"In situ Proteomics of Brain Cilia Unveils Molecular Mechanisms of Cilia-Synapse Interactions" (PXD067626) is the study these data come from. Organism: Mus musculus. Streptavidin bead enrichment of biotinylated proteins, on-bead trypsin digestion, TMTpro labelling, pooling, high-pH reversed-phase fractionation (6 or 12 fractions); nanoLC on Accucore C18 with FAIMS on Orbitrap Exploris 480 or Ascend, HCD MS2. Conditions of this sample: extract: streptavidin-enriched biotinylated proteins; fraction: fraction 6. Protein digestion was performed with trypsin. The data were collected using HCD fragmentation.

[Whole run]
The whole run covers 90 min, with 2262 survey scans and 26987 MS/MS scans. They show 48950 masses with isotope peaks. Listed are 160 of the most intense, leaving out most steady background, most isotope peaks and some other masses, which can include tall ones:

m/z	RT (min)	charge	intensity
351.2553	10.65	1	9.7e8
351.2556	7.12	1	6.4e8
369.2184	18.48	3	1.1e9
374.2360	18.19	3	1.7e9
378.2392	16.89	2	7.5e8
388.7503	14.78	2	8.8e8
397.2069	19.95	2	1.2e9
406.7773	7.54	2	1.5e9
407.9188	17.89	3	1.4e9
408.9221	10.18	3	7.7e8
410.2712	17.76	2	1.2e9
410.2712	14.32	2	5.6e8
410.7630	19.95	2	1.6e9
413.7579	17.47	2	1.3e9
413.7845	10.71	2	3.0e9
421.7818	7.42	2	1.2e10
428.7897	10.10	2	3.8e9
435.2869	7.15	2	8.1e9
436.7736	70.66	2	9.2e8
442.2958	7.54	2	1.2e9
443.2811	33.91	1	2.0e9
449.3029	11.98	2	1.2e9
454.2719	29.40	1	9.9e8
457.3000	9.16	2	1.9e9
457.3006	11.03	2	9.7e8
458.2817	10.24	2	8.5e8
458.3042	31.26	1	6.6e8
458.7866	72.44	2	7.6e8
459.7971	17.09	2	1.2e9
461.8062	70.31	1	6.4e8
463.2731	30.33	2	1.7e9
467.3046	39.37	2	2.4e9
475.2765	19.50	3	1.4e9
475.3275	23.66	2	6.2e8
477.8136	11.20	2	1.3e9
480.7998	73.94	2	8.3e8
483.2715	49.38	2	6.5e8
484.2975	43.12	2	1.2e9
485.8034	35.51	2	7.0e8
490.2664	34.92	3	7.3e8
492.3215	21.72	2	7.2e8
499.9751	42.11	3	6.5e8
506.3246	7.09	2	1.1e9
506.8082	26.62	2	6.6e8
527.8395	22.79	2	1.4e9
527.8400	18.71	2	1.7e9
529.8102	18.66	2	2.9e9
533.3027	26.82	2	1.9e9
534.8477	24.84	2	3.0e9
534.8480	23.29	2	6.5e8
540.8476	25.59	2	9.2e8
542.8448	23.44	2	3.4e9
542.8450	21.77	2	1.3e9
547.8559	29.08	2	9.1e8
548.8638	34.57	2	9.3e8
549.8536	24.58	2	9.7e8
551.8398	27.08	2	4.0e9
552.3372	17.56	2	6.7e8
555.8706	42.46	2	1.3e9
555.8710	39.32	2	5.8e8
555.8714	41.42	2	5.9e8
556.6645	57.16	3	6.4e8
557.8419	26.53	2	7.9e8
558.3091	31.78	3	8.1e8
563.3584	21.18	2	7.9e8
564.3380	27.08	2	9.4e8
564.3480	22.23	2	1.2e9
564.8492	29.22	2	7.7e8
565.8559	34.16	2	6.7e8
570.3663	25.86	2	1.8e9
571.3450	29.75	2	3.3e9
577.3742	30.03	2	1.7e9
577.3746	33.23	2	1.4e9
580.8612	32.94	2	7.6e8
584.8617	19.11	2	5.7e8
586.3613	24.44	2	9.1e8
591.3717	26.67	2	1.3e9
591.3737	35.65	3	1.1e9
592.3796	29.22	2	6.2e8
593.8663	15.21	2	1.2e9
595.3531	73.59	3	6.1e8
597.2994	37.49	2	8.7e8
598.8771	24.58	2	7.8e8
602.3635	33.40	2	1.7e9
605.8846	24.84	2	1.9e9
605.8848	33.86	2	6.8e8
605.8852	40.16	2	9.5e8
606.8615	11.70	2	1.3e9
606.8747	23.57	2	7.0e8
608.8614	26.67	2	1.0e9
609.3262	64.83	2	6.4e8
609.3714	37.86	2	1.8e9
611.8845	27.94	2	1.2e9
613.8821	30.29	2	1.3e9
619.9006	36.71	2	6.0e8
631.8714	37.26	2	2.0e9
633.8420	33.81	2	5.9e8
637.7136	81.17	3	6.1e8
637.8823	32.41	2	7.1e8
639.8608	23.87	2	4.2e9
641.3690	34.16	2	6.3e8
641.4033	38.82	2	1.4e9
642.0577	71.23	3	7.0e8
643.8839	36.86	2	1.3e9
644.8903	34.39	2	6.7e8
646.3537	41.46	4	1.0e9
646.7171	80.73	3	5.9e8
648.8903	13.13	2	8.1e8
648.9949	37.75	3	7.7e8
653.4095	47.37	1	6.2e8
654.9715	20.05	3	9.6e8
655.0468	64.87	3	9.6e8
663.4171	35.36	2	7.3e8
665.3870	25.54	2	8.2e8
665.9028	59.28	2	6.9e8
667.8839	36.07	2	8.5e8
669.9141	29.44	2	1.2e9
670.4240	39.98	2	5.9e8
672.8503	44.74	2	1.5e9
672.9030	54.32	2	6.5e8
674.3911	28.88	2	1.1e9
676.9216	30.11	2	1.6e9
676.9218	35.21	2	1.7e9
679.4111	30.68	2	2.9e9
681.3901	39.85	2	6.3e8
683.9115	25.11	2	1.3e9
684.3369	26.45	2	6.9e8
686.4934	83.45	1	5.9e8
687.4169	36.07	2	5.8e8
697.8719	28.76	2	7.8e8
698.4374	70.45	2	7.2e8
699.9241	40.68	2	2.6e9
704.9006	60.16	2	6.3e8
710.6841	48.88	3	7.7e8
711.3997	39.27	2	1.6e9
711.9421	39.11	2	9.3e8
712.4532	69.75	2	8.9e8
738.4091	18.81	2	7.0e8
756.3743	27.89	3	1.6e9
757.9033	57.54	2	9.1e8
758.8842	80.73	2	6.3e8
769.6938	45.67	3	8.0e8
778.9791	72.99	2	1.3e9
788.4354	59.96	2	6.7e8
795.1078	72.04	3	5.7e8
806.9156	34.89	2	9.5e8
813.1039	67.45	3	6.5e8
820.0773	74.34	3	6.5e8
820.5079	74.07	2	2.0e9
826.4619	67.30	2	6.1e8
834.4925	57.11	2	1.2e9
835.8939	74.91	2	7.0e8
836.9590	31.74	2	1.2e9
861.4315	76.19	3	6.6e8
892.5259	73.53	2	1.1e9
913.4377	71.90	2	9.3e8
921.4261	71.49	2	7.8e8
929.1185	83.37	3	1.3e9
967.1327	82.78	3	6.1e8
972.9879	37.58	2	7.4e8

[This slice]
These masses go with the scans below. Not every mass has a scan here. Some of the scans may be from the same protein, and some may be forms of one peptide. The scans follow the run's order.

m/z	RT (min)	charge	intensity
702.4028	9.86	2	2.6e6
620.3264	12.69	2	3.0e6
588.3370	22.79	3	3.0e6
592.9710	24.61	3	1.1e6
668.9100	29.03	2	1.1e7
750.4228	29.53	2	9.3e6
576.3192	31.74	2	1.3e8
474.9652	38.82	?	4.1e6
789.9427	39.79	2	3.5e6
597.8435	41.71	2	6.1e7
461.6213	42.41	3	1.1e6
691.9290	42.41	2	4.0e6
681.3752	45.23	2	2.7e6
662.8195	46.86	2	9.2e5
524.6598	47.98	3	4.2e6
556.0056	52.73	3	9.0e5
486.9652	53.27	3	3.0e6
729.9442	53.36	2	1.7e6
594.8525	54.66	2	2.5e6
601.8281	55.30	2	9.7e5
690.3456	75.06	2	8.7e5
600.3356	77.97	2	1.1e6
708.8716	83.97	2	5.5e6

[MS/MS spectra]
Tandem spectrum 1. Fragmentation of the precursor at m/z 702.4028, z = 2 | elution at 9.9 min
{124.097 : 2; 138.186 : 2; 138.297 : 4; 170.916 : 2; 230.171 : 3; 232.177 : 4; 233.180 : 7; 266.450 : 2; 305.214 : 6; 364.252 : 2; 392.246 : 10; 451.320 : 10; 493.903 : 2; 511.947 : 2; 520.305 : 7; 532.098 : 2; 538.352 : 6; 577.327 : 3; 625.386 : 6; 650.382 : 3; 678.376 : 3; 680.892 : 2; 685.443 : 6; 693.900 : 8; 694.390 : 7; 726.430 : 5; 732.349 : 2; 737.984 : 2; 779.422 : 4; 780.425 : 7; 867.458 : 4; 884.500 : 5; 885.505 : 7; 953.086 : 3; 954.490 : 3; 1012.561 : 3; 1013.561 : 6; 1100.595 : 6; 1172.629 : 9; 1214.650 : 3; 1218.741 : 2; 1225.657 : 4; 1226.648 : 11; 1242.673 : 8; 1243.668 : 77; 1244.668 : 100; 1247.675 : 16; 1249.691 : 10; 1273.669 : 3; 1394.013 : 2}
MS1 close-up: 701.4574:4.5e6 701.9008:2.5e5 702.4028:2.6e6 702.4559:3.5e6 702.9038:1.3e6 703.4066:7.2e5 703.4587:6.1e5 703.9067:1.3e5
Putative peptide: [TMTpro]-SQGTTSSK[TMTpro] (99%)
Source protein: HECT-type E3 ubiquitin transferase (Herc1, E9PZP8)
Peak annotations:
m/z 305.21: cleaved tag
m/z 364.25: a1
m/z 392.25: b1
m/z 451.32: y1
m/z 520.31: b2
m/z 538.35: y2
m/z 577.33: b3
m/z 625.39: y3
m/z 650.38: a4
m/z 678.38: b4
m/z 726.43: y4
m/z 779.42: b5
m/z 884.50: y6
m/z 1012.56: y7

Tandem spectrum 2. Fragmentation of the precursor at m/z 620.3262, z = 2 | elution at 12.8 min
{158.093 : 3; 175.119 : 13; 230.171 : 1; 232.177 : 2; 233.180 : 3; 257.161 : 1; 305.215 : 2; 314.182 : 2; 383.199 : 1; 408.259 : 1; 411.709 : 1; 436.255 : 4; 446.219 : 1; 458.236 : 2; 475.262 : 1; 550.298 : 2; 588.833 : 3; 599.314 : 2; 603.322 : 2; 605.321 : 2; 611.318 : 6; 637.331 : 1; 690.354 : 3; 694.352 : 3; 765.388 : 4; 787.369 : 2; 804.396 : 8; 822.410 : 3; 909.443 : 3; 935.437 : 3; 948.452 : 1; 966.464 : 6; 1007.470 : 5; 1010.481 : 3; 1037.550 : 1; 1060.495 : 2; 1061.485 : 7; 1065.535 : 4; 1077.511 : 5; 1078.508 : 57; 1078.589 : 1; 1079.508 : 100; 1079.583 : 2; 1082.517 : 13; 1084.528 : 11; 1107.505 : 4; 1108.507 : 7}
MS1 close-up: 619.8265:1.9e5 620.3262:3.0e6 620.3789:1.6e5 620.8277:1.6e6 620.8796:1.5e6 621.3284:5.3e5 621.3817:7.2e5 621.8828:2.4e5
Putative peptide: [TMTpro]-MNSGAGSGVR (99%)
Source protein: HECT-type E3 ubiquitin transferase (Herc1, E9PZP8)
Peak annotations:
m/z 158.09: y1-NH3
m/z 175.12: y1
m/z 257.16: y2-NH3
m/z 305.22: cleaved tag
m/z 314.18: y3-NH3
m/z 408.26: a1
m/z 436.26: b1
m/z 458.24: y5-NH3
m/z 475.26: y5
m/z 550.30: b2
m/z 603.32: y7
m/z 611.32: precursor-H2O^2+
m/z 637.33: b3
m/z 690.35: y8
m/z 694.35: b4
m/z 765.39: b5
m/z 787.37: y9-NH3
m/z 804.40: y9
m/z 822.41: b6
m/z 909.44: b7
m/z 948.45: b8-H2O
m/z 966.46: b8
m/z 1065.54: b9

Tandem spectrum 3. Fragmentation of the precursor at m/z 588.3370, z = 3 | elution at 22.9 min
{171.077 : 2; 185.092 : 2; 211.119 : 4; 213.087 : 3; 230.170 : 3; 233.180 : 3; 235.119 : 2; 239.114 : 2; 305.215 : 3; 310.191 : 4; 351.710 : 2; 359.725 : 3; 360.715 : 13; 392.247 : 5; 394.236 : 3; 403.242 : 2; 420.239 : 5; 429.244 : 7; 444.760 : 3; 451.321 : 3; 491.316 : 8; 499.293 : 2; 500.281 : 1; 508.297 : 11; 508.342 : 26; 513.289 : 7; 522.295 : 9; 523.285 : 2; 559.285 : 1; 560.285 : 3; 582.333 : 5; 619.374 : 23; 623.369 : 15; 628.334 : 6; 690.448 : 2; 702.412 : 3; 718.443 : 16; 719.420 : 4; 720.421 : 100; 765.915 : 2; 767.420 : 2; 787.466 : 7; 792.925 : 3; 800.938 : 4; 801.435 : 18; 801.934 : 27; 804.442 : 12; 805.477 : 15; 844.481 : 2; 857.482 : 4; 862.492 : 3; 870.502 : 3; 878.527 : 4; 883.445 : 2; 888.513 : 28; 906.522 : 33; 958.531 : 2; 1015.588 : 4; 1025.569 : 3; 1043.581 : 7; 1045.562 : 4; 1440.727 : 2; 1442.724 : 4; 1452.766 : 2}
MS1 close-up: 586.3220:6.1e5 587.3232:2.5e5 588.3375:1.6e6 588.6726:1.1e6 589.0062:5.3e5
Putative peptide: [TMTpro]-SVQVSTHPDGK[TMTpro] (99%)
Source protein: Elongator complex protein 1 (Elp1, Q7TT37)
Peak annotations:
m/z 185.09: PD-CO internal
m/z 211.12: TH-CO internal
m/z 213.09: PD internal
m/z 235.12: HP internal
m/z 239.11: TH internal
m/z 305.22: cleaved tag
m/z 351.71: y4-H2O^2+
m/z 360.72: y4^2+
m/z 392.25: b1
m/z 420.24: y5-H2O^2+
m/z 429.24: y5^2+
m/z 451.32: y1
m/z 491.32: b2
m/z 508.34: y2
m/z 513.29: b7-H2O^2+
m/z 522.30: b7^2+
m/z 523.29: y7^2+
m/z 582.33: precursor-H2O^3+
m/z 619.37: b3
m/z 623.37: y3
m/z 628.33: b9^2+
m/z 690.45: a4
m/z 702.41: y4-H2O
m/z 718.44: b4
m/z 720.42: y4
m/z 787.47: b5-H2O
m/z 805.48: b5
m/z 857.48: y5
m/z 878.53: a6
m/z 888.51: b6-H2O
m/z 906.52: b6
m/z 958.53: y6
m/z 1015.59: a7
m/z 1025.57: b7-H2O
m/z 1043.58: b7
m/z 1045.56: y7

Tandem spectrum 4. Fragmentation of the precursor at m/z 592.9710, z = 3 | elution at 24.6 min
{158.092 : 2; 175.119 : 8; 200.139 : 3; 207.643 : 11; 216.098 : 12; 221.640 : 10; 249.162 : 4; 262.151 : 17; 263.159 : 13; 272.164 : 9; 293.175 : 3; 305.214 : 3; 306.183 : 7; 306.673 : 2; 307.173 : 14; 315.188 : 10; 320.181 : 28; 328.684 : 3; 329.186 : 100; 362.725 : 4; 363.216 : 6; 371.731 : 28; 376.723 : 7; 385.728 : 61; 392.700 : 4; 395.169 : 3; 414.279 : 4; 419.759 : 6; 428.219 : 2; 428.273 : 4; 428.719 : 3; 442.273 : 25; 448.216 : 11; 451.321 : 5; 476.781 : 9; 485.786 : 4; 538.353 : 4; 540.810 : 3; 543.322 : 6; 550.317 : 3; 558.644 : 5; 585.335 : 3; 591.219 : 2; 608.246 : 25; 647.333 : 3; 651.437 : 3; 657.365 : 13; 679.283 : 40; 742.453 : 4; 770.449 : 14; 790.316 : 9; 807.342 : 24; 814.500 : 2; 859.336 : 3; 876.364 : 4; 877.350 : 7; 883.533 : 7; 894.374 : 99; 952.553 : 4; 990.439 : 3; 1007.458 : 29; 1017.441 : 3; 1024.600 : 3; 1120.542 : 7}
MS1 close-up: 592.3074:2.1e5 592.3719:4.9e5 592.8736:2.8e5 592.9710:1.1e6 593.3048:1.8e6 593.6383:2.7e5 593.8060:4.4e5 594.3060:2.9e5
Putative peptide: [TMTpro]-HTNLLSQAC[Carbamidomethyl]GESR (99%)
Source protein: HECT-type E3 ubiquitin transferase (Herc1, E9PZP8)
Peak annotations:
m/z 158.09: y1-NH3
m/z 175.12: y1
m/z 216.10: y4-NH3^2+
m/z 221.64: b1^2+
m/z 262.15: y2
m/z 263.16: b2-H2O^2+
m/z 272.16: b2^2+
m/z 305.21: cleaved tag
m/z 320.18: b3-H2O^2+
m/z 329.19: b3^2+
m/z 376.72: b4-H2O^2+
m/z 385.73: b4^2+
m/z 395.17: y7-H2O^2+
m/z 414.28: a1
m/z 442.27: b1
m/z 448.22: y4
m/z 476.78: b6-H2O^2+
m/z 485.79: b6^2+
m/z 540.81: b7-H2O^2+
m/z 543.32: b2
m/z 585.34: b8^2+
m/z 591.22: y5-NH3
m/z 608.25: y5
m/z 657.37: b3
m/z 679.28: y6
m/z 742.45: a4
m/z 770.45: b4
m/z 790.32: y7-NH3
m/z 807.34: y7
m/z 876.36: y8-H2O
m/z 877.35: y8-NH3
m/z 883.53: b5
m/z 894.37: y8
m/z 952.55: b6-H2O
m/z 990.44: y9-NH3
m/z 1007.46: y9
m/z 1120.54: y10

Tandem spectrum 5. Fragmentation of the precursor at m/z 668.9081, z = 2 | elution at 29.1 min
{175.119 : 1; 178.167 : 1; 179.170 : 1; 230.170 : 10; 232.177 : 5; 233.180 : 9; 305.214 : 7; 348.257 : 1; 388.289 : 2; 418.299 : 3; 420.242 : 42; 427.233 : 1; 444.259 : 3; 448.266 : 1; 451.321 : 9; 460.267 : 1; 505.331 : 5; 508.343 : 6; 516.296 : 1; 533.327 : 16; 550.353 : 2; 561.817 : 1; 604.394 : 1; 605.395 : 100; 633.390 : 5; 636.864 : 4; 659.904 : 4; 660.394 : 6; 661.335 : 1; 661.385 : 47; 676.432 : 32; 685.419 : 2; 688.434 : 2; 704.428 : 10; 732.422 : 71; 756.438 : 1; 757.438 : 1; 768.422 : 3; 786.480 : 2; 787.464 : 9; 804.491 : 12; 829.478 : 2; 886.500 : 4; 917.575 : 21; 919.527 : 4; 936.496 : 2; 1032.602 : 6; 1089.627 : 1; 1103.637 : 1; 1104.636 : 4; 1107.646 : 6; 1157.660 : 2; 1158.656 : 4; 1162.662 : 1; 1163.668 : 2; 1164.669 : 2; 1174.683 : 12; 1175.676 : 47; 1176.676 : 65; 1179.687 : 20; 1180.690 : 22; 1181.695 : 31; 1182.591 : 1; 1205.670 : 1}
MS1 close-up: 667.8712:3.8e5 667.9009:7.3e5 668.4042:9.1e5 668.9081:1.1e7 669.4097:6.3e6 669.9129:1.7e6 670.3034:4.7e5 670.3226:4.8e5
Putative peptide: [TMTpro]-DIQAPGK[TMTpro] (99%)
Source protein: Elongator complex protein 1 (Elp1, Q7TT37)
Peak annotations:
m/z 305.21: cleaved tag
m/z 420.24: b1
m/z 451.32: y1
m/z 505.33: a2
m/z 508.34: y2
m/z 533.33: b2
m/z 605.40: y3
m/z 633.39: a3
m/z 659.90: precursor-H2O^2+
m/z 660.39: precursor-NH3^2+
m/z 661.39: b3
m/z 676.43: y4
m/z 704.43: a4
m/z 732.42: b4
m/z 787.46: y5-NH3
m/z 804.49: y5
m/z 829.48: b5
m/z 886.50: b6
m/z 917.58: y6

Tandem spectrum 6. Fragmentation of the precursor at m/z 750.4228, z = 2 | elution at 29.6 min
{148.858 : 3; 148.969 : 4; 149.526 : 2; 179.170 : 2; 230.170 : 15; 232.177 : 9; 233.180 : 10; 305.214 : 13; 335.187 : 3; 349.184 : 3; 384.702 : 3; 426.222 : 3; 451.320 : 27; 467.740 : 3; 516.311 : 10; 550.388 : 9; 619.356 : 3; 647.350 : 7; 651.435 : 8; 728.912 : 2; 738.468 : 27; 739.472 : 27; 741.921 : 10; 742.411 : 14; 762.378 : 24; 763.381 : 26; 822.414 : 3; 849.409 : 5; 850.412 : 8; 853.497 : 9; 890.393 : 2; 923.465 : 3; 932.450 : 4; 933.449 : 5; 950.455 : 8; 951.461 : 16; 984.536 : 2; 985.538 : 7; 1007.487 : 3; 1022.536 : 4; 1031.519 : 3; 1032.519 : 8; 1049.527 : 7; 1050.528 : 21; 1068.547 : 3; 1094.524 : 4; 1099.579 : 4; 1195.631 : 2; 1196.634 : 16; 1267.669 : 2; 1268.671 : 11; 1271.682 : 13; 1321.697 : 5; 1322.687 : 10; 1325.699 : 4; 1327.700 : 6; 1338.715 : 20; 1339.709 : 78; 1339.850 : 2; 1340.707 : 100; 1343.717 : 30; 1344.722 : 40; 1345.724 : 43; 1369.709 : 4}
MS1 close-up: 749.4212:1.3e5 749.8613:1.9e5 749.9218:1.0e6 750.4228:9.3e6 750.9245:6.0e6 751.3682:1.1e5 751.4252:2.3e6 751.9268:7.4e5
Putative peptide: [TMTpro]-PNMDSTVK[TMTpro] (99%)
Source protein: Elongator complex protein 1 (Elp1, Q7TT37)
Peak annotations:
m/z 305.21: cleaved tag
m/z 451.32: y1
m/z 516.31: b2
m/z 550.39: y2
m/z 619.36: a3
m/z 647.35: b3
m/z 651.44: y3
m/z 738.47: y4
m/z 762.38: b4
m/z 849.41: b5
m/z 853.50: y5
m/z 932.45: b6-H2O
m/z 950.46: b6
m/z 984.54: y6
m/z 1031.52: b7-H2O
m/z 1049.53: b7

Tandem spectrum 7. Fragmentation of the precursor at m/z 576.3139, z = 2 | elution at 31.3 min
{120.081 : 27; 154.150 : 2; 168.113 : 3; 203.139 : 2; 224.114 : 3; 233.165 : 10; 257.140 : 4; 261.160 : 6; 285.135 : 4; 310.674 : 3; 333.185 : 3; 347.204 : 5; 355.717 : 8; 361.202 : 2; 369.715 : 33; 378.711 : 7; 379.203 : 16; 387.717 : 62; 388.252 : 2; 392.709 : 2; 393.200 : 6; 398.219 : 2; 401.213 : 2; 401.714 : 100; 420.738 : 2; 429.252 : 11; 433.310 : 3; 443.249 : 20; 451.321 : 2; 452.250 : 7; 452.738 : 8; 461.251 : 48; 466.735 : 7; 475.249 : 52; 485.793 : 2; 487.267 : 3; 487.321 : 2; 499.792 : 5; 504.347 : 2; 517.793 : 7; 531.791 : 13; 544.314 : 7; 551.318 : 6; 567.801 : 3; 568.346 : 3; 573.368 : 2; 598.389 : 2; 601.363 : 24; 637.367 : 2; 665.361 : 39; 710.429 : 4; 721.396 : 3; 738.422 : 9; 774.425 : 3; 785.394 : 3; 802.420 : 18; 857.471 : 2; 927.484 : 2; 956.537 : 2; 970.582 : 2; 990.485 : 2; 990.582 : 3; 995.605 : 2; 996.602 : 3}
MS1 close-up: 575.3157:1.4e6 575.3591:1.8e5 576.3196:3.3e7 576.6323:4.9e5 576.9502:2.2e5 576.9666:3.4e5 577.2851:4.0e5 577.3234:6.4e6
Putative peptide: [TMTpro]-M[Oxidation]VNHFIA (98%)
Source protein: Heat shock cognate 71 kDa protein (Hspa8, P63017)
Peak annotations:
m/z 120.08: F immonium
m/z 203.14: y2
m/z 233.17: FI-CO internal
m/z 257.14: HF-CO internal
m/z 261.16: FI internal
m/z 285.14: HF internal
m/z 392.71: b4-H2O^2+
m/z 393.20: b4-NH3^2+
m/z 398.22: HFI internal
m/z 401.71: b4^2+
m/z 452.25: b1
m/z 466.74: b5-NH3^2+
m/z 475.25: b5^2+
m/z 487.27: y4
m/z 487.32: b2-CH4SO
m/z 531.79: b6^2+
m/z 544.31: precursor-CH4SO^2+
m/z 551.32: b2
m/z 567.80: precursor-NH3^2+
m/z 601.36: b3-CH4SO
m/z 637.37: a3
m/z 665.36: b3
m/z 738.42: b4-CH4SO
m/z 774.43: a4
m/z 785.39: b4-NH3
m/z 802.42: b4

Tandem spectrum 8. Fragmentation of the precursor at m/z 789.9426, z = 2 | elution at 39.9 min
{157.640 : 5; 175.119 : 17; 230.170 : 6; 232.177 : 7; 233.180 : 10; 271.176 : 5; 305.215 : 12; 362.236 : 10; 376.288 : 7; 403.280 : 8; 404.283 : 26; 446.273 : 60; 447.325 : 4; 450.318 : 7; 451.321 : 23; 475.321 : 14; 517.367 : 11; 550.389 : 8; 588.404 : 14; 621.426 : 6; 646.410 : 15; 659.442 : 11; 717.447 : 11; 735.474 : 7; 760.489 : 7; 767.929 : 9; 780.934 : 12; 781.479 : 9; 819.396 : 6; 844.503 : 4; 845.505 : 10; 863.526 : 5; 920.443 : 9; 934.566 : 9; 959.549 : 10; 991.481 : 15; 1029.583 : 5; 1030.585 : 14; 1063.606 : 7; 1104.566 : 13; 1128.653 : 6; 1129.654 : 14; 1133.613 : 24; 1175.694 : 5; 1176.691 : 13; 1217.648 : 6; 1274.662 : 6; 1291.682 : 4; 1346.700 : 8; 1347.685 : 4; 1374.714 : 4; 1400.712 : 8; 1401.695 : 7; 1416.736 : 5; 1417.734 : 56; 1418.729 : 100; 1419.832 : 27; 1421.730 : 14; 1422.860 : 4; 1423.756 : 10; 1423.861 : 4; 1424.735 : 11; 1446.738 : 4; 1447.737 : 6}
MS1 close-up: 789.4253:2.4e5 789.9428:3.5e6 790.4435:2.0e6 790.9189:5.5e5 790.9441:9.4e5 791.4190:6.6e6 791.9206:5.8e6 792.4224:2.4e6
Putative peptide: [TMTpro]-GLLATSGNDGTIR (99%)
Source protein: HECT-type E3 ubiquitin transferase (Herc1, E9PZP8)
Peak annotations:
m/z 175.12: y1
m/z 271.18: y2-NH3
m/z 305.22: cleaved tag
m/z 362.24: b1
m/z 446.27: y4
m/z 447.33: a2
m/z 475.32: b2
m/z 588.40: b3
m/z 659.44: b4
m/z 760.49: b5
m/z 780.93: precursor-H2O^2+
m/z 819.40: y8
m/z 920.44: y9
m/z 991.48: y10
m/z 1104.57: y11
m/z 1133.61: b9
m/z 1217.65: y12
m/z 1274.66: b11-NH3
m/z 1291.68: b11

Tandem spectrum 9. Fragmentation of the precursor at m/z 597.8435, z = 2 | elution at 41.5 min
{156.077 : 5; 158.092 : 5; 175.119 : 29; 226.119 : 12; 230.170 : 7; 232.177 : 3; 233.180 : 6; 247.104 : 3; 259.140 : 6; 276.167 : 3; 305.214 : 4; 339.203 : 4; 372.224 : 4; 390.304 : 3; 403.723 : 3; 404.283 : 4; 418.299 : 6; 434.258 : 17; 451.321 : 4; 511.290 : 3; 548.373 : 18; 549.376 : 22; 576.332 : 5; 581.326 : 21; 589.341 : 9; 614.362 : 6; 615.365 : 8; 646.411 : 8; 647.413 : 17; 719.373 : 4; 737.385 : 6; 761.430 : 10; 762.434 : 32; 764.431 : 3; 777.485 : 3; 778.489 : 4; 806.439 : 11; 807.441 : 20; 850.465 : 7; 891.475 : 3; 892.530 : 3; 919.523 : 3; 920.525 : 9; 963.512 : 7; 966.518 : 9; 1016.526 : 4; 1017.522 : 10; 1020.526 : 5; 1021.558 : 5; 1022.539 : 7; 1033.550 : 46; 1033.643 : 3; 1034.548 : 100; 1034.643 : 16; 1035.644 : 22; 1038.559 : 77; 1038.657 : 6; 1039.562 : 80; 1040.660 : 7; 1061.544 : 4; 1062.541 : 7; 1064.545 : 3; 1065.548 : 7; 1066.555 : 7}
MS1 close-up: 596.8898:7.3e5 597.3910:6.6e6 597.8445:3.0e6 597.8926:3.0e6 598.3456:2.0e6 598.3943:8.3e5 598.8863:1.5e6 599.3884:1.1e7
Putative peptide: [TMTpro]-EFPQLTR (98%)
Source protein: NADH dehydrogenase [ubiquinone] 1 beta subcomplex subunit 2, mitochondrial (Ndufb2, Q9CPU2)
Peak annotations:
m/z 158.09: y1-NH3
m/z 175.12: y1
m/z 259.14: y2-NH3
m/z 276.17: y2
m/z 305.21: cleaved tag
m/z 372.22: y3-NH3
m/z 434.26: b1
m/z 581.33: b2
m/z 614.36: y5
m/z 761.43: y6
m/z 806.44: b4
m/z 919.52: b5

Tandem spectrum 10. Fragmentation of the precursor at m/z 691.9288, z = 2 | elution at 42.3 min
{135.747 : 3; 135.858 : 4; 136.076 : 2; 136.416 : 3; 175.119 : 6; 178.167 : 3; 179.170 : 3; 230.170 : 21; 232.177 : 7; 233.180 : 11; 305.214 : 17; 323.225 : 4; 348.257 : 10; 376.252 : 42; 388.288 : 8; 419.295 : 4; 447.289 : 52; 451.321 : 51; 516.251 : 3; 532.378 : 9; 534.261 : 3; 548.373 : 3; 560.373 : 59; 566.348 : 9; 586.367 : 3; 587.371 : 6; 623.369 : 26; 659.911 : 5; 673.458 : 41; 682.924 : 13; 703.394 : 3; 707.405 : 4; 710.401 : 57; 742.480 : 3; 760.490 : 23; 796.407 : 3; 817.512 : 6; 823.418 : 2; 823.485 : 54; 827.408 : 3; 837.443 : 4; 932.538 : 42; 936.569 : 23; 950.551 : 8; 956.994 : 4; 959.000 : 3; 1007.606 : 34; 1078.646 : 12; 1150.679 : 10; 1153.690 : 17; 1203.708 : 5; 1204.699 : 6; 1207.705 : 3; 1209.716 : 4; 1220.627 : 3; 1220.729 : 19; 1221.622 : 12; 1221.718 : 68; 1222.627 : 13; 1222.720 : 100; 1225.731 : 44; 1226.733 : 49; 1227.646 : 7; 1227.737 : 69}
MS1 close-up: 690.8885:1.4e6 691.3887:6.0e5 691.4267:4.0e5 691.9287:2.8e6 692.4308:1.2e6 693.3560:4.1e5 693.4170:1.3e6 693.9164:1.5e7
Putative peptide: [TMTpro]-AAILSGDK[TMTpro] (99%)
Source protein: Heat shock cognate 71 kDa protein (Hspa8, P63017)
Peak annotations:
m/z 305.21: cleaved tag
m/z 348.26: a1
m/z 376.25: b1
m/z 419.30: a2
m/z 447.29: b2
m/z 451.32: y1
m/z 532.38: a3
m/z 560.37: b3
m/z 566.35: y2
m/z 623.37: y3
m/z 673.46: b4
m/z 682.92: precursor-H2O^2+
m/z 710.40: y4
m/z 742.48: b5-H2O
m/z 760.49: b5
m/z 817.51: b6
m/z 823.49: y5
m/z 932.54: b7
m/z 936.57: y6
m/z 1007.61: y7

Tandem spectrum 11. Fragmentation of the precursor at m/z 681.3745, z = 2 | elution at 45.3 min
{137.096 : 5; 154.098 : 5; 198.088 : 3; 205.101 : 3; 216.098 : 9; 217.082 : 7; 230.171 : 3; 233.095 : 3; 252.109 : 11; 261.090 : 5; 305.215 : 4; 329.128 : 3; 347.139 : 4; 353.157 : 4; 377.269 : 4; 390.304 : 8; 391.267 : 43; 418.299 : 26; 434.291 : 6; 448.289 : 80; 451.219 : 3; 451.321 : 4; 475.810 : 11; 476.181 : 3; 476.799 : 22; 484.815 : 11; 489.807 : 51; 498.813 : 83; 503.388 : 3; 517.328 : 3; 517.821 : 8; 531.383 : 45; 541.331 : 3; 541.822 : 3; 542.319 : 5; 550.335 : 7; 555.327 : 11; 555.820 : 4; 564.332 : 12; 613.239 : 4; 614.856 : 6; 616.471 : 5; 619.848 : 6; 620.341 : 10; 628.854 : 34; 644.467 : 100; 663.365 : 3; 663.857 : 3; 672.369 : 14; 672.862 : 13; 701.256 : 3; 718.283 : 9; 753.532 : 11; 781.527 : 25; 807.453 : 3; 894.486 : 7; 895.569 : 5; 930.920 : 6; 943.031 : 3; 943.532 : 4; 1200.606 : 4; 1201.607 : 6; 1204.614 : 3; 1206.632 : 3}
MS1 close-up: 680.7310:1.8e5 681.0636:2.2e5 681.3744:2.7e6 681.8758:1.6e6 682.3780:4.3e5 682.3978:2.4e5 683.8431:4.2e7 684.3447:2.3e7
Putative peptide: [TMTpro]-IILHNTMES (99%)
Source protein: Synaptobrevin homolog YKT6 (Ykt6, Q9CQW1)
Peak annotations:
m/z 198.09: NT-H2O internal
m/z 205.10: TM-CO internal
m/z 216.10: NT internal
m/z 217.08: y2-H2O
m/z 233.10: TM internal
m/z 252.11: HN internal
m/z 261.09: ME internal
m/z 305.22: cleaved tag
m/z 329.13: NTM-H2O internal
m/z 347.14: NTM internal
m/z 353.16: HNT internal
m/z 390.30: a1
m/z 391.27: b4^2+
m/z 418.30: b1
m/z 448.29: b5^2+
m/z 476.18: NTME internal
m/z 489.81: b6-H2O^2+
m/z 498.81: b6^2+
m/z 503.39: a2
m/z 531.38: b2
m/z 555.33: b7-H2O^2+
m/z 555.82: b7-NH3^2+
m/z 564.33: b7^2+
m/z 616.47: a3
m/z 619.85: b8-H2O^2+
m/z 620.34: b8-NH3^2+
m/z 628.85: b8^2+
m/z 644.47: b3
m/z 672.37: precursor-H2O^2+
m/z 672.86: precursor-NH3^2+
m/z 701.26: y6-NH3
m/z 718.28: y6
m/z 753.53: a4
m/z 781.53: b4
m/z 895.57: b5

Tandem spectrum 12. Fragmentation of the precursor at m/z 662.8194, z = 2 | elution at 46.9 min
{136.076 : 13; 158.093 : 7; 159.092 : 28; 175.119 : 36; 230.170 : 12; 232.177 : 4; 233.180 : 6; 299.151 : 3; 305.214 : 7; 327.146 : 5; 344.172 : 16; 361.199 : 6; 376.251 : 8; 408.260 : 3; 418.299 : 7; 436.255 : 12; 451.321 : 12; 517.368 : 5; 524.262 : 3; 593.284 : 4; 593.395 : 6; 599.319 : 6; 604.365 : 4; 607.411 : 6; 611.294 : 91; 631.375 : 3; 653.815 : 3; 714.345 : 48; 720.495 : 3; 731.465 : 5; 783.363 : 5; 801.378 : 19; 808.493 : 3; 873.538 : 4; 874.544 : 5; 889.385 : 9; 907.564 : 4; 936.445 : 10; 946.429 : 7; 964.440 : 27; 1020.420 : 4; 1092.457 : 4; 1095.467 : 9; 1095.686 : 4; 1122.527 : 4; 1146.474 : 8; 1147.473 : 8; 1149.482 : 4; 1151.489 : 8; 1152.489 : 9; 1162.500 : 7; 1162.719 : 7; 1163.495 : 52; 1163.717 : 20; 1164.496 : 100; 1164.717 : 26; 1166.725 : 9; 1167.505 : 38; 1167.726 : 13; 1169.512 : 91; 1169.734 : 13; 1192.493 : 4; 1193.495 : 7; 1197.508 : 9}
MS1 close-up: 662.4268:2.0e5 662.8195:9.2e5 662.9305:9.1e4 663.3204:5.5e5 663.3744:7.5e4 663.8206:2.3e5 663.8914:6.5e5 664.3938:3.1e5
Putative peptide: [TMTpro]-MYDSYWR (99%)
Source protein: Sestrin-3 (Sesn3, Q9CYP7)
Peak annotations:
m/z 136.08: Y immonium
m/z 158.09: y1-NH3
m/z 159.09: W immonium
m/z 175.12: y1
m/z 305.21: cleaved tag
m/z 344.17: y2-NH3
m/z 361.20: y2
m/z 408.26: a1
m/z 436.26: b1
m/z 524.26: y3
m/z 593.28: y4-H2O
m/z 599.32: b2
m/z 611.29: y4
m/z 653.82: precursor-H2O^2+
m/z 714.35: b3
m/z 783.36: b4-H2O
m/z 801.38: b4
m/z 889.39: y6
m/z 936.45: a5
m/z 946.43: b5-H2O
m/z 964.44: b5

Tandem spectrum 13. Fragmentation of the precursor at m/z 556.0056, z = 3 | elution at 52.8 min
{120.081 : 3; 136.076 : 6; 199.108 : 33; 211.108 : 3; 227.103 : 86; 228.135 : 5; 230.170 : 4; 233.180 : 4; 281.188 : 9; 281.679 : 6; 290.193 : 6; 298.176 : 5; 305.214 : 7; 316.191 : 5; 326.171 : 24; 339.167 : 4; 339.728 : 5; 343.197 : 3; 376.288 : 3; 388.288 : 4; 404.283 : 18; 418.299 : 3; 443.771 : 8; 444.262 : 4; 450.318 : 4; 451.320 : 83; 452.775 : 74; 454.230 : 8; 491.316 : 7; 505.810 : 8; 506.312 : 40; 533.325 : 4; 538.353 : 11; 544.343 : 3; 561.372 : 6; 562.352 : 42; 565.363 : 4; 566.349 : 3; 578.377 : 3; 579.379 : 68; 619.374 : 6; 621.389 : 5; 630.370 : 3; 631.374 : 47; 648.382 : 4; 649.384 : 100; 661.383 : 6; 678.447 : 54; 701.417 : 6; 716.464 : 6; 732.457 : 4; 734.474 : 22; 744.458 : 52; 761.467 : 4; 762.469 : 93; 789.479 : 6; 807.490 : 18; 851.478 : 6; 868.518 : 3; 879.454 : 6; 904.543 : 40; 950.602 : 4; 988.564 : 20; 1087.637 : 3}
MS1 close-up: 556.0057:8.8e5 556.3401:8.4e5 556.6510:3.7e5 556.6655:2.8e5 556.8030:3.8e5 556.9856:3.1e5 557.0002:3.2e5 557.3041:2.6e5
Putative peptide: [TMTpro]-VSASIPEVQK[TMTpro] (99%)
Source protein: Inverted formin-2 (Inf2, Q0GNC1)
Peak annotations:
m/z 199.11: PE-CO internal
m/z 227.10: PE internal
m/z 228.14: VQ internal
m/z 281.68: y2-NH3^2+
m/z 290.19: y2^2+
m/z 298.18: SIP internal
m/z 305.21: cleaved tag
m/z 326.17: PEV internal
m/z 339.73: y3^2+
m/z 376.29: a1
m/z 404.28: b1
m/z 443.77: y5-H2O^2+
m/z 444.26: y5-NH3^2+
m/z 451.32: y1
m/z 452.78: y5^2+
m/z 454.23: PEVQ internal
m/z 491.32: b2
m/z 544.34: b3-H2O
m/z 561.37: y2-H2O
m/z 562.35: b3
m/z 579.38: y2
m/z 621.39: a4
m/z 631.37: b4-H2O
m/z 649.38: b4
m/z 678.45: y3
m/z 734.47: a5
m/z 744.46: b5-H2O
m/z 762.47: b5
m/z 789.48: y4-H2O
m/z 807.49: y4
m/z 904.54: y5
m/z 988.56: b7
m/z 1087.64: b8

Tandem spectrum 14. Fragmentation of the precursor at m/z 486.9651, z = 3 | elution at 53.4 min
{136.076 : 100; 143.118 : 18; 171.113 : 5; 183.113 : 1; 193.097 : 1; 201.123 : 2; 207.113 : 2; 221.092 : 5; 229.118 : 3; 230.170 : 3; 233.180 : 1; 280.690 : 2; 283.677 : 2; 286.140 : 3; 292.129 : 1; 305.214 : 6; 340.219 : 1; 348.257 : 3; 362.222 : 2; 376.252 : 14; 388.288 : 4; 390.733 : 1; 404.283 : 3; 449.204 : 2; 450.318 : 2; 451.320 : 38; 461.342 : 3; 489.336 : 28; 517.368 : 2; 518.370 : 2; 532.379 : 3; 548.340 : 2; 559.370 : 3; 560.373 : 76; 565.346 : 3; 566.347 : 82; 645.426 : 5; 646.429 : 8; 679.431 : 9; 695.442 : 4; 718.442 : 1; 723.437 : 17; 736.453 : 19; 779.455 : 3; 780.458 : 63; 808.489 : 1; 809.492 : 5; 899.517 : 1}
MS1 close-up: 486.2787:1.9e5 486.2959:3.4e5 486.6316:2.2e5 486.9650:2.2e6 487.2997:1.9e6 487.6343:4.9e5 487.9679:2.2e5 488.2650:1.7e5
Putative peptide: [TMTpro]-AIAYGLDK[TMTpro] (85%) / [TMTpro]-ALAYGLDK[TMTpro] (10%)
Source protein: Heat shock cognate 71 kDa protein (Hspa8, P63017) (or a close relative)
Peak annotations under the best match:
m/z 136.08: Y immonium
m/z 143.12: GL-CO internal
m/z 171.11: GL internal
m/z 193.10: YG-CO internal
m/z 201.12: LD-CO internal
m/z 221.09: YG internal
m/z 229.12: LD internal
m/z 283.68: y2^2+
m/z 286.14: GLD internal
m/z 292.13: AYG internal
m/z 305.21: cleaved tag
m/z 340.22: y3^2+
m/z 348.26: a1
m/z 376.25: b1
m/z 449.20: YGLD internal
m/z 451.32: y1
m/z 461.34: a2
m/z 489.34: b2
m/z 532.38: a3
m/z 548.34: y2-H2O
m/z 560.37: b3
m/z 566.35: y2
m/z 679.43: y3
m/z 695.44: a4
m/z 718.44: y4-H2O
m/z 723.44: b4
m/z 736.45: y4
m/z 780.46: b5
m/z 899.52: y5

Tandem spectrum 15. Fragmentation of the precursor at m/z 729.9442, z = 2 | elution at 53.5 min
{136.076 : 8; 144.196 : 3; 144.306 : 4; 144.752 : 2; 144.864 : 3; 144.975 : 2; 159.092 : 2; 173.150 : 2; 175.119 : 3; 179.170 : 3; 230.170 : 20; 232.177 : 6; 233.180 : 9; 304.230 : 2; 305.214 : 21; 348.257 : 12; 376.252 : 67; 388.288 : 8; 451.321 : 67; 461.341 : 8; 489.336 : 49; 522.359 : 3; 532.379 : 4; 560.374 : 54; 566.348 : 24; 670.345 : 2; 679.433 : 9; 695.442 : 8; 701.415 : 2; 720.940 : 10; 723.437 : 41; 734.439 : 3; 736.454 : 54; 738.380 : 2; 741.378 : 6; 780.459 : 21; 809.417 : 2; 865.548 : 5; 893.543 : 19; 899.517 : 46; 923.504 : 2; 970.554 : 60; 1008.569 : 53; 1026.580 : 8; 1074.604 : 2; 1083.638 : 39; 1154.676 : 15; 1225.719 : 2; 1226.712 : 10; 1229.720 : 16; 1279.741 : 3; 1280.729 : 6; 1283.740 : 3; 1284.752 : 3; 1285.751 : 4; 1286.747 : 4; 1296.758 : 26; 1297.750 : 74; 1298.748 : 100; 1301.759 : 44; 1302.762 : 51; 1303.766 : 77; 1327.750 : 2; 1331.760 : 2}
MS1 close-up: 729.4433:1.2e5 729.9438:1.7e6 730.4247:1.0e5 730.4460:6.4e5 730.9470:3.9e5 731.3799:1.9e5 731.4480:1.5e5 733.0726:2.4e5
The same neutral mass as scan 14, in a different charge state and at about the same time. Shared peaks include that scan's b3, b4, b5, y1, y2, y3, y4 and y5.
Putative peptide: [TMTpro]-AIAYGLDK[TMTpro] (85%) / [TMTpro]-ALAYGLDK[TMTpro] (10%)
Source protein: Heat shock cognate 71 kDa protein (Hspa8, P63017) (or a close relative)
Peak annotations under the best match:
m/z 136.08: Y immonium
m/z 305.21: cleaved tag
m/z 348.26: a1
m/z 376.25: b1
m/z 451.32: y1
m/z 461.34: a2
m/z 489.34: b2
m/z 532.38: a3
m/z 560.37: b3
m/z 566.35: y2
m/z 679.43: y3
m/z 695.44: a4
m/z 720.94: precursor-H2O^2+
m/z 723.44: b4
m/z 736.45: y4
m/z 780.46: b5
m/z 865.55: a6
m/z 893.54: b6
m/z 899.52: y5
m/z 970.55: y6
m/z 1008.57: b7
m/z 1083.64: y7

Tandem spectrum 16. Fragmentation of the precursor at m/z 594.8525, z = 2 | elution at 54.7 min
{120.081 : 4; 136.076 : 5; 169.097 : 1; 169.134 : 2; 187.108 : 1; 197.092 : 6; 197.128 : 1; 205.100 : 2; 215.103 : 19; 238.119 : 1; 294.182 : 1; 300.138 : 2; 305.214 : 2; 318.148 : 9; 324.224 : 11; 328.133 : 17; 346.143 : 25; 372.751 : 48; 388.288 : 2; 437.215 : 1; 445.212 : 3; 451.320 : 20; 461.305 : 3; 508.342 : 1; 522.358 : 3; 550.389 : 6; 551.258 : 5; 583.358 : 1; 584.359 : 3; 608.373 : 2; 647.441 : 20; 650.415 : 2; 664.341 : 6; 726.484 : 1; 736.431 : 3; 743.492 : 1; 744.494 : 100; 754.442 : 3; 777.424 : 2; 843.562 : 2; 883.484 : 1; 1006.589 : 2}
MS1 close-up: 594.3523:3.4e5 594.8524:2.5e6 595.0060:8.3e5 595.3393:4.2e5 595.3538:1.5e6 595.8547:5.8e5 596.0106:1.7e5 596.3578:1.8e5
Putative peptide: [Acetyl]-ATMVPPVK[TMTpro] (99%)
Source protein: HECT-type E3 ubiquitin transferase (Herc1, E9PZP8)
Peak annotations:
m/z 169.13: VP-CO internal
m/z 187.11: a2
m/z 197.09: b2-H2O
m/z 197.13: VP internal
m/z 215.10: b2
m/z 294.18: VPP internal
m/z 305.21: cleaved tag
m/z 318.15: a3
m/z 328.13: b3-H2O
m/z 346.14: b3
m/z 372.75: y4^2+
m/z 445.21: b4
m/z 451.32: y1
m/z 550.39: y2
m/z 647.44: y3
m/z 726.48: y4-H2O
m/z 744.49: y4
m/z 843.56: y5

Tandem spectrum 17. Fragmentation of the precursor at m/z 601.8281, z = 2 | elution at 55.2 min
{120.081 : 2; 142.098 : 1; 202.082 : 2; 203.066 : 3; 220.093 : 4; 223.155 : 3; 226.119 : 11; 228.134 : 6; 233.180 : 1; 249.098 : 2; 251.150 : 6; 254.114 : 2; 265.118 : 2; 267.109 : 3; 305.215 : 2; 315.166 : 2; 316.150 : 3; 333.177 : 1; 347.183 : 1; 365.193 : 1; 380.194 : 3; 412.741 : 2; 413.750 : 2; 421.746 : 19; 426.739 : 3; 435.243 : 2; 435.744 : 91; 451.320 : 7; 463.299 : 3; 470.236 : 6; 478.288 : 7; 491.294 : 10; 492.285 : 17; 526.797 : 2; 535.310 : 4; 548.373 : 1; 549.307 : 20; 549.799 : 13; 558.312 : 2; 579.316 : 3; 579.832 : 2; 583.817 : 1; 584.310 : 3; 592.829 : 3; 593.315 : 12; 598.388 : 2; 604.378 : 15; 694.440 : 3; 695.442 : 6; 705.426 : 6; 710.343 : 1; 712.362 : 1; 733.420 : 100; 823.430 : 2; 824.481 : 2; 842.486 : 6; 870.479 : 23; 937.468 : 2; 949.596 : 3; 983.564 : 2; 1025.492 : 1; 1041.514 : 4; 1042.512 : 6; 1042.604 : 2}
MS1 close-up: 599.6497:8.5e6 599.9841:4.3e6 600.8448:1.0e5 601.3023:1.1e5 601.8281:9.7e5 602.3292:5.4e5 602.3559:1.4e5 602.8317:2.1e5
Putative peptide: [TMTpro]-WLEHLNS (99%)
Source protein: HECT-type E3 ubiquitin transferase (Herc1, E9PZP8)
Peak annotations:
m/z 202.08: y2-H2O
m/z 203.07: y2-NH3
m/z 220.09: y2
m/z 223.16: HL-CO internal
m/z 228.13: LN internal
m/z 249.10: EH-H2O internal
m/z 251.15: HL internal
m/z 267.11: EH internal
m/z 305.22: cleaved tag
m/z 315.17: y3-H2O
m/z 316.15: y3-NH3
m/z 333.18: y3
m/z 365.19: HLN internal
m/z 380.19: LEH internal
m/z 426.74: b4-H2O^2+
m/z 435.74: b4^2+
m/z 463.30: a1
m/z 470.24: y4
m/z 491.29: b1
m/z 492.29: b5^2+
m/z 549.31: b6^2+
m/z 592.83: precursor-H2O^2+
m/z 593.32: precursor-NH3^2+
m/z 604.38: b2
m/z 705.43: a3
m/z 712.36: y6
m/z 733.42: b3
m/z 842.49: a4
m/z 870.48: b4
m/z 983.56: b5

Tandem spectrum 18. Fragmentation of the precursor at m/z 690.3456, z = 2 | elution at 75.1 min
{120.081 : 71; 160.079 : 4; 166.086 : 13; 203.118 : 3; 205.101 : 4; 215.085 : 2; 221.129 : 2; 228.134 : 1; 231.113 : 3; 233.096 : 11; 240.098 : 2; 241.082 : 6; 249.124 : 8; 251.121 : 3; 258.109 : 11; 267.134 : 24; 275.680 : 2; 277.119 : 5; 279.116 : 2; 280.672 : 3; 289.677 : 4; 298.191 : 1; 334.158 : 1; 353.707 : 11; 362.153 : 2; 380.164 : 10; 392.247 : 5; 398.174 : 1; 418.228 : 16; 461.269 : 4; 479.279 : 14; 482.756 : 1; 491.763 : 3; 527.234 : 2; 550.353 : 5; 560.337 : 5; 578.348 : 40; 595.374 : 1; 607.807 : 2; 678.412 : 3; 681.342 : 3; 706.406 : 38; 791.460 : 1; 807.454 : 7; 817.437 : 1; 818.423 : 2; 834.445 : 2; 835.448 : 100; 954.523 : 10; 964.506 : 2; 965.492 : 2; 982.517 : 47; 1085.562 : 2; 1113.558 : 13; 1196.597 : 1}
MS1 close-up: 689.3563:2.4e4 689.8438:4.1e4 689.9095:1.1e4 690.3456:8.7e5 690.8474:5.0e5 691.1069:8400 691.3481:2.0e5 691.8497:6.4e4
Putative peptide: [TMTpro]-SSVQEFMTF (99%)
Source protein: Synaptobrevin homolog YKT6 (Ykt6, Q9CQW1)
Peak annotations:
m/z 120.08: F immonium
m/z 166.09: y1
m/z 205.10: MT-CO internal
m/z 215.09: MT-H2O internal
m/z 228.13: VQ internal
m/z 233.10: MT internal
m/z 240.10: QE-H2O internal
m/z 249.12: y2-H2O
m/z 251.12: FM-CO internal
m/z 258.11: QE internal
m/z 267.13: y2
m/z 277.12: EF internal
m/z 279.12: FM internal
m/z 380.16: y3-H2O
m/z 392.25: b1
m/z 398.17: y3
m/z 461.27: b2-H2O
m/z 479.28: b2
m/z 527.23: y4-H2O
m/z 550.35: a3
m/z 560.34: b3-H2O
m/z 578.35: b3
m/z 678.41: a4
m/z 681.34: precursor-H2O^2+
m/z 706.41: b4
m/z 807.45: a5
m/z 817.44: b5-H2O
m/z 818.42: b5-NH3
m/z 835.45: b5
m/z 954.52: a6
m/z 964.51: b6-H2O
m/z 965.49: b6-NH3
m/z 982.52: b6
m/z 1085.56: a7
m/z 1113.56: b7
m/z 1196.60: b8-H2O

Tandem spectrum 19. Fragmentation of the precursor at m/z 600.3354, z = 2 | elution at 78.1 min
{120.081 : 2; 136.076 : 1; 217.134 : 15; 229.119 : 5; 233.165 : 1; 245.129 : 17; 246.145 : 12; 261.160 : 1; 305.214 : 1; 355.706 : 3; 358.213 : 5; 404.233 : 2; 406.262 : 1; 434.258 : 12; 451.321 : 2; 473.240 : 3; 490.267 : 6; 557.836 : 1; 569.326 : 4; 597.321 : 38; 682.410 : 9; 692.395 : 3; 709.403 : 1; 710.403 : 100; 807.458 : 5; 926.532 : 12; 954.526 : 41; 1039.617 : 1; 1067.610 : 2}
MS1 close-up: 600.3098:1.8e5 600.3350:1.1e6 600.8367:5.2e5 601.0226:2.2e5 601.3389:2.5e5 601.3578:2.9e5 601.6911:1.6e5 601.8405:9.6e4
Putative peptide: [TMTpro]-EYLPFLN (99%)
Source protein: Elongator complex protein 1 (Elp1, Q7TT37)
Peak annotations:
m/z 120.08: F immonium
m/z 136.08: Y immonium
m/z 217.13: PF-CO internal
m/z 229.12: y2-NH3
m/z 233.17: FL-CO internal
m/z 245.13: PF internal
m/z 246.15: y2
m/z 261.16: FL internal
m/z 305.21: cleaved tag
m/z 358.21: LPF internal
m/z 406.26: a1
m/z 434.26: b1
m/z 473.24: y4-NH3
m/z 490.27: y4
m/z 569.33: a2
m/z 597.32: b2
m/z 682.41: a3
m/z 692.40: b3-H2O
m/z 710.40: b3
m/z 807.46: b4
m/z 926.53: a5
m/z 954.53: b5
m/z 1039.62: a6
m/z 1067.61: b6

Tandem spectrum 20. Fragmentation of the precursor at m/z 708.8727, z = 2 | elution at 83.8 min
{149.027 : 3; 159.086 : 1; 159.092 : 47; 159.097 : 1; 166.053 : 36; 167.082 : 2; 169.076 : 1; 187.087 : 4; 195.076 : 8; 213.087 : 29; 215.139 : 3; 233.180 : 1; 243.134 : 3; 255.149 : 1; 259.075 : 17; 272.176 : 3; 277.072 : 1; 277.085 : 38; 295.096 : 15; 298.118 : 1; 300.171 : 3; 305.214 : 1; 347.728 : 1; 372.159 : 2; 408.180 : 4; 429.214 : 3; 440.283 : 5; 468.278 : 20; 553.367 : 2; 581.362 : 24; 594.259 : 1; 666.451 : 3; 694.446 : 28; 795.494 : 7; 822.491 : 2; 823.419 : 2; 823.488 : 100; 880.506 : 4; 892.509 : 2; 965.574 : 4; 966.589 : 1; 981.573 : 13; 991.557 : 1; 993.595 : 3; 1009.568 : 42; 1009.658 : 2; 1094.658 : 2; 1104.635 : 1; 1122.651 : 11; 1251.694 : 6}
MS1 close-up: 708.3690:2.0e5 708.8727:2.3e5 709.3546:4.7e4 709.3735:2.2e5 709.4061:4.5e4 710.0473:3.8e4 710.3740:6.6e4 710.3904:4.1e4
Putative peptide: [TMTpro]-YLLEWIEM[Oxidation] (99%)
Source protein: HECT-type E3 ubiquitin transferase (Herc1, E9PZP8)
Peak annotations:
m/z 159.09: W immonium
m/z 166.05: y1
m/z 215.14: LE-CO internal
m/z 243.13: LE internal
m/z 272.18: WI-CO internal
m/z 277.09: y2-H2O
m/z 295.10: y2
m/z 300.17: WI internal
m/z 305.21: cleaved tag
m/z 408.18: y3
m/z 429.21: LEW internal
m/z 440.28: a1
m/z 468.28: b1
m/z 553.37: a2
m/z 581.36: b2
m/z 594.26: y4
m/z 666.45: a3
m/z 694.45: b3
m/z 795.49: a4
m/z 823.49: b4
m/z 981.57: a5
m/z 991.56: b5-H2O
m/z 1009.57: b5
m/z 1094.66: a6
m/z 1104.64: b6-H2O
m/z 1122.65: b6
m/z 1251.69: b7

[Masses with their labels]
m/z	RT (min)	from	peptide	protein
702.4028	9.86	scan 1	[TMTpro]-SQGTTSSK[TMTpro]	Herc1
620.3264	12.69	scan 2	[TMTpro]-MNSGAGSGVR	Herc1
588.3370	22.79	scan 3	[TMTpro]-SVQVSTHPDGK[TMTpro]	Elp1
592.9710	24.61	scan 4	[TMTpro]-HTNLLSQAC[Carbamidomethyl]GESR	Herc1
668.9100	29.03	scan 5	[TMTpro]-DIQAPGK[TMTpro]	Elp1
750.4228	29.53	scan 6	[TMTpro]-PNMDSTVK[TMTpro]	Elp1
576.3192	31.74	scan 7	[TMTpro]-M[Oxidation]VNHFIA	Hspa8
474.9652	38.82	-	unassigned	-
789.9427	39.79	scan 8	[TMTpro]-GLLATSGNDGTIR	Herc1
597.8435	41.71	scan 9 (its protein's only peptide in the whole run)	[TMTpro]-EFPQLTR	Ndufb2 (rests on one peptide)
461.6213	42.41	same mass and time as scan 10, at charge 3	[TMTpro]-AAILSGDK[TMTpro]	Hspa8
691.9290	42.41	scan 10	[TMTpro]-AAILSGDK[TMTpro]	Hspa8
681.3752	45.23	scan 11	[TMTpro]-IILHNTMES	Ykt6
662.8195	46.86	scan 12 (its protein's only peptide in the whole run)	[TMTpro]-MYDSYWR	Sesn3 (rests on one peptide)
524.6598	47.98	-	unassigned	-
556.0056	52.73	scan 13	[TMTpro]-VSASIPEVQK[TMTpro]	Inf2
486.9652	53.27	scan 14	[TMTpro]-AIAYGLDK[TMTpro]	Hspa8 (or a close relative)
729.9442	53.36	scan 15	[TMTpro]-AIAYGLDK[TMTpro]	Hspa8 (or a close relative)
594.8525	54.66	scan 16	[Acetyl]-ATMVPPVK[TMTpro]	Herc1
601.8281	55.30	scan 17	[TMTpro]-WLEHLNS	Herc1
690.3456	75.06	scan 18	[TMTpro]-SSVQEFMTF	Ykt6
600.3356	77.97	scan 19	[TMTpro]-EYLPFLN	Elp1
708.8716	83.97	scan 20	[TMTpro]-YLLEWIEM[Oxidation]	Herc1

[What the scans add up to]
- Scans 1, 2, 4, 8, 16, 17 and 20: 7 peptides of HECT-type E3 ubiquitin transferase (Herc1, E9PZP8). These scans cover residues 2-9, 12-18, 263-270, 1274-1286, 1404-1413, 2449-2456 and 3439-3451 of its 4859 residues.
- Scans 3, 5, 6 and 19: 4 peptides of Elongator complex protein 1 (Elp1, Q7TT37). These scans cover residues 14-20, 455-462, 805-815 and 917-923 of its 1333 residues.
- Scans 7, 10, 14 and 15: 3 peptides of Heat shock cognate 71 kDa protein (Hspa8, P63017). These scans cover residues 180-187, 237-243 and 377-384 of its 646 residues. 1 of the peptides could also come from a close relative.
- Scans 11 and 18: 2 peptides of Synaptobrevin homolog YKT6 (Ykt6, Q9CQW1). These scans cover residues 34-42 and 151-159 of its 198 residues.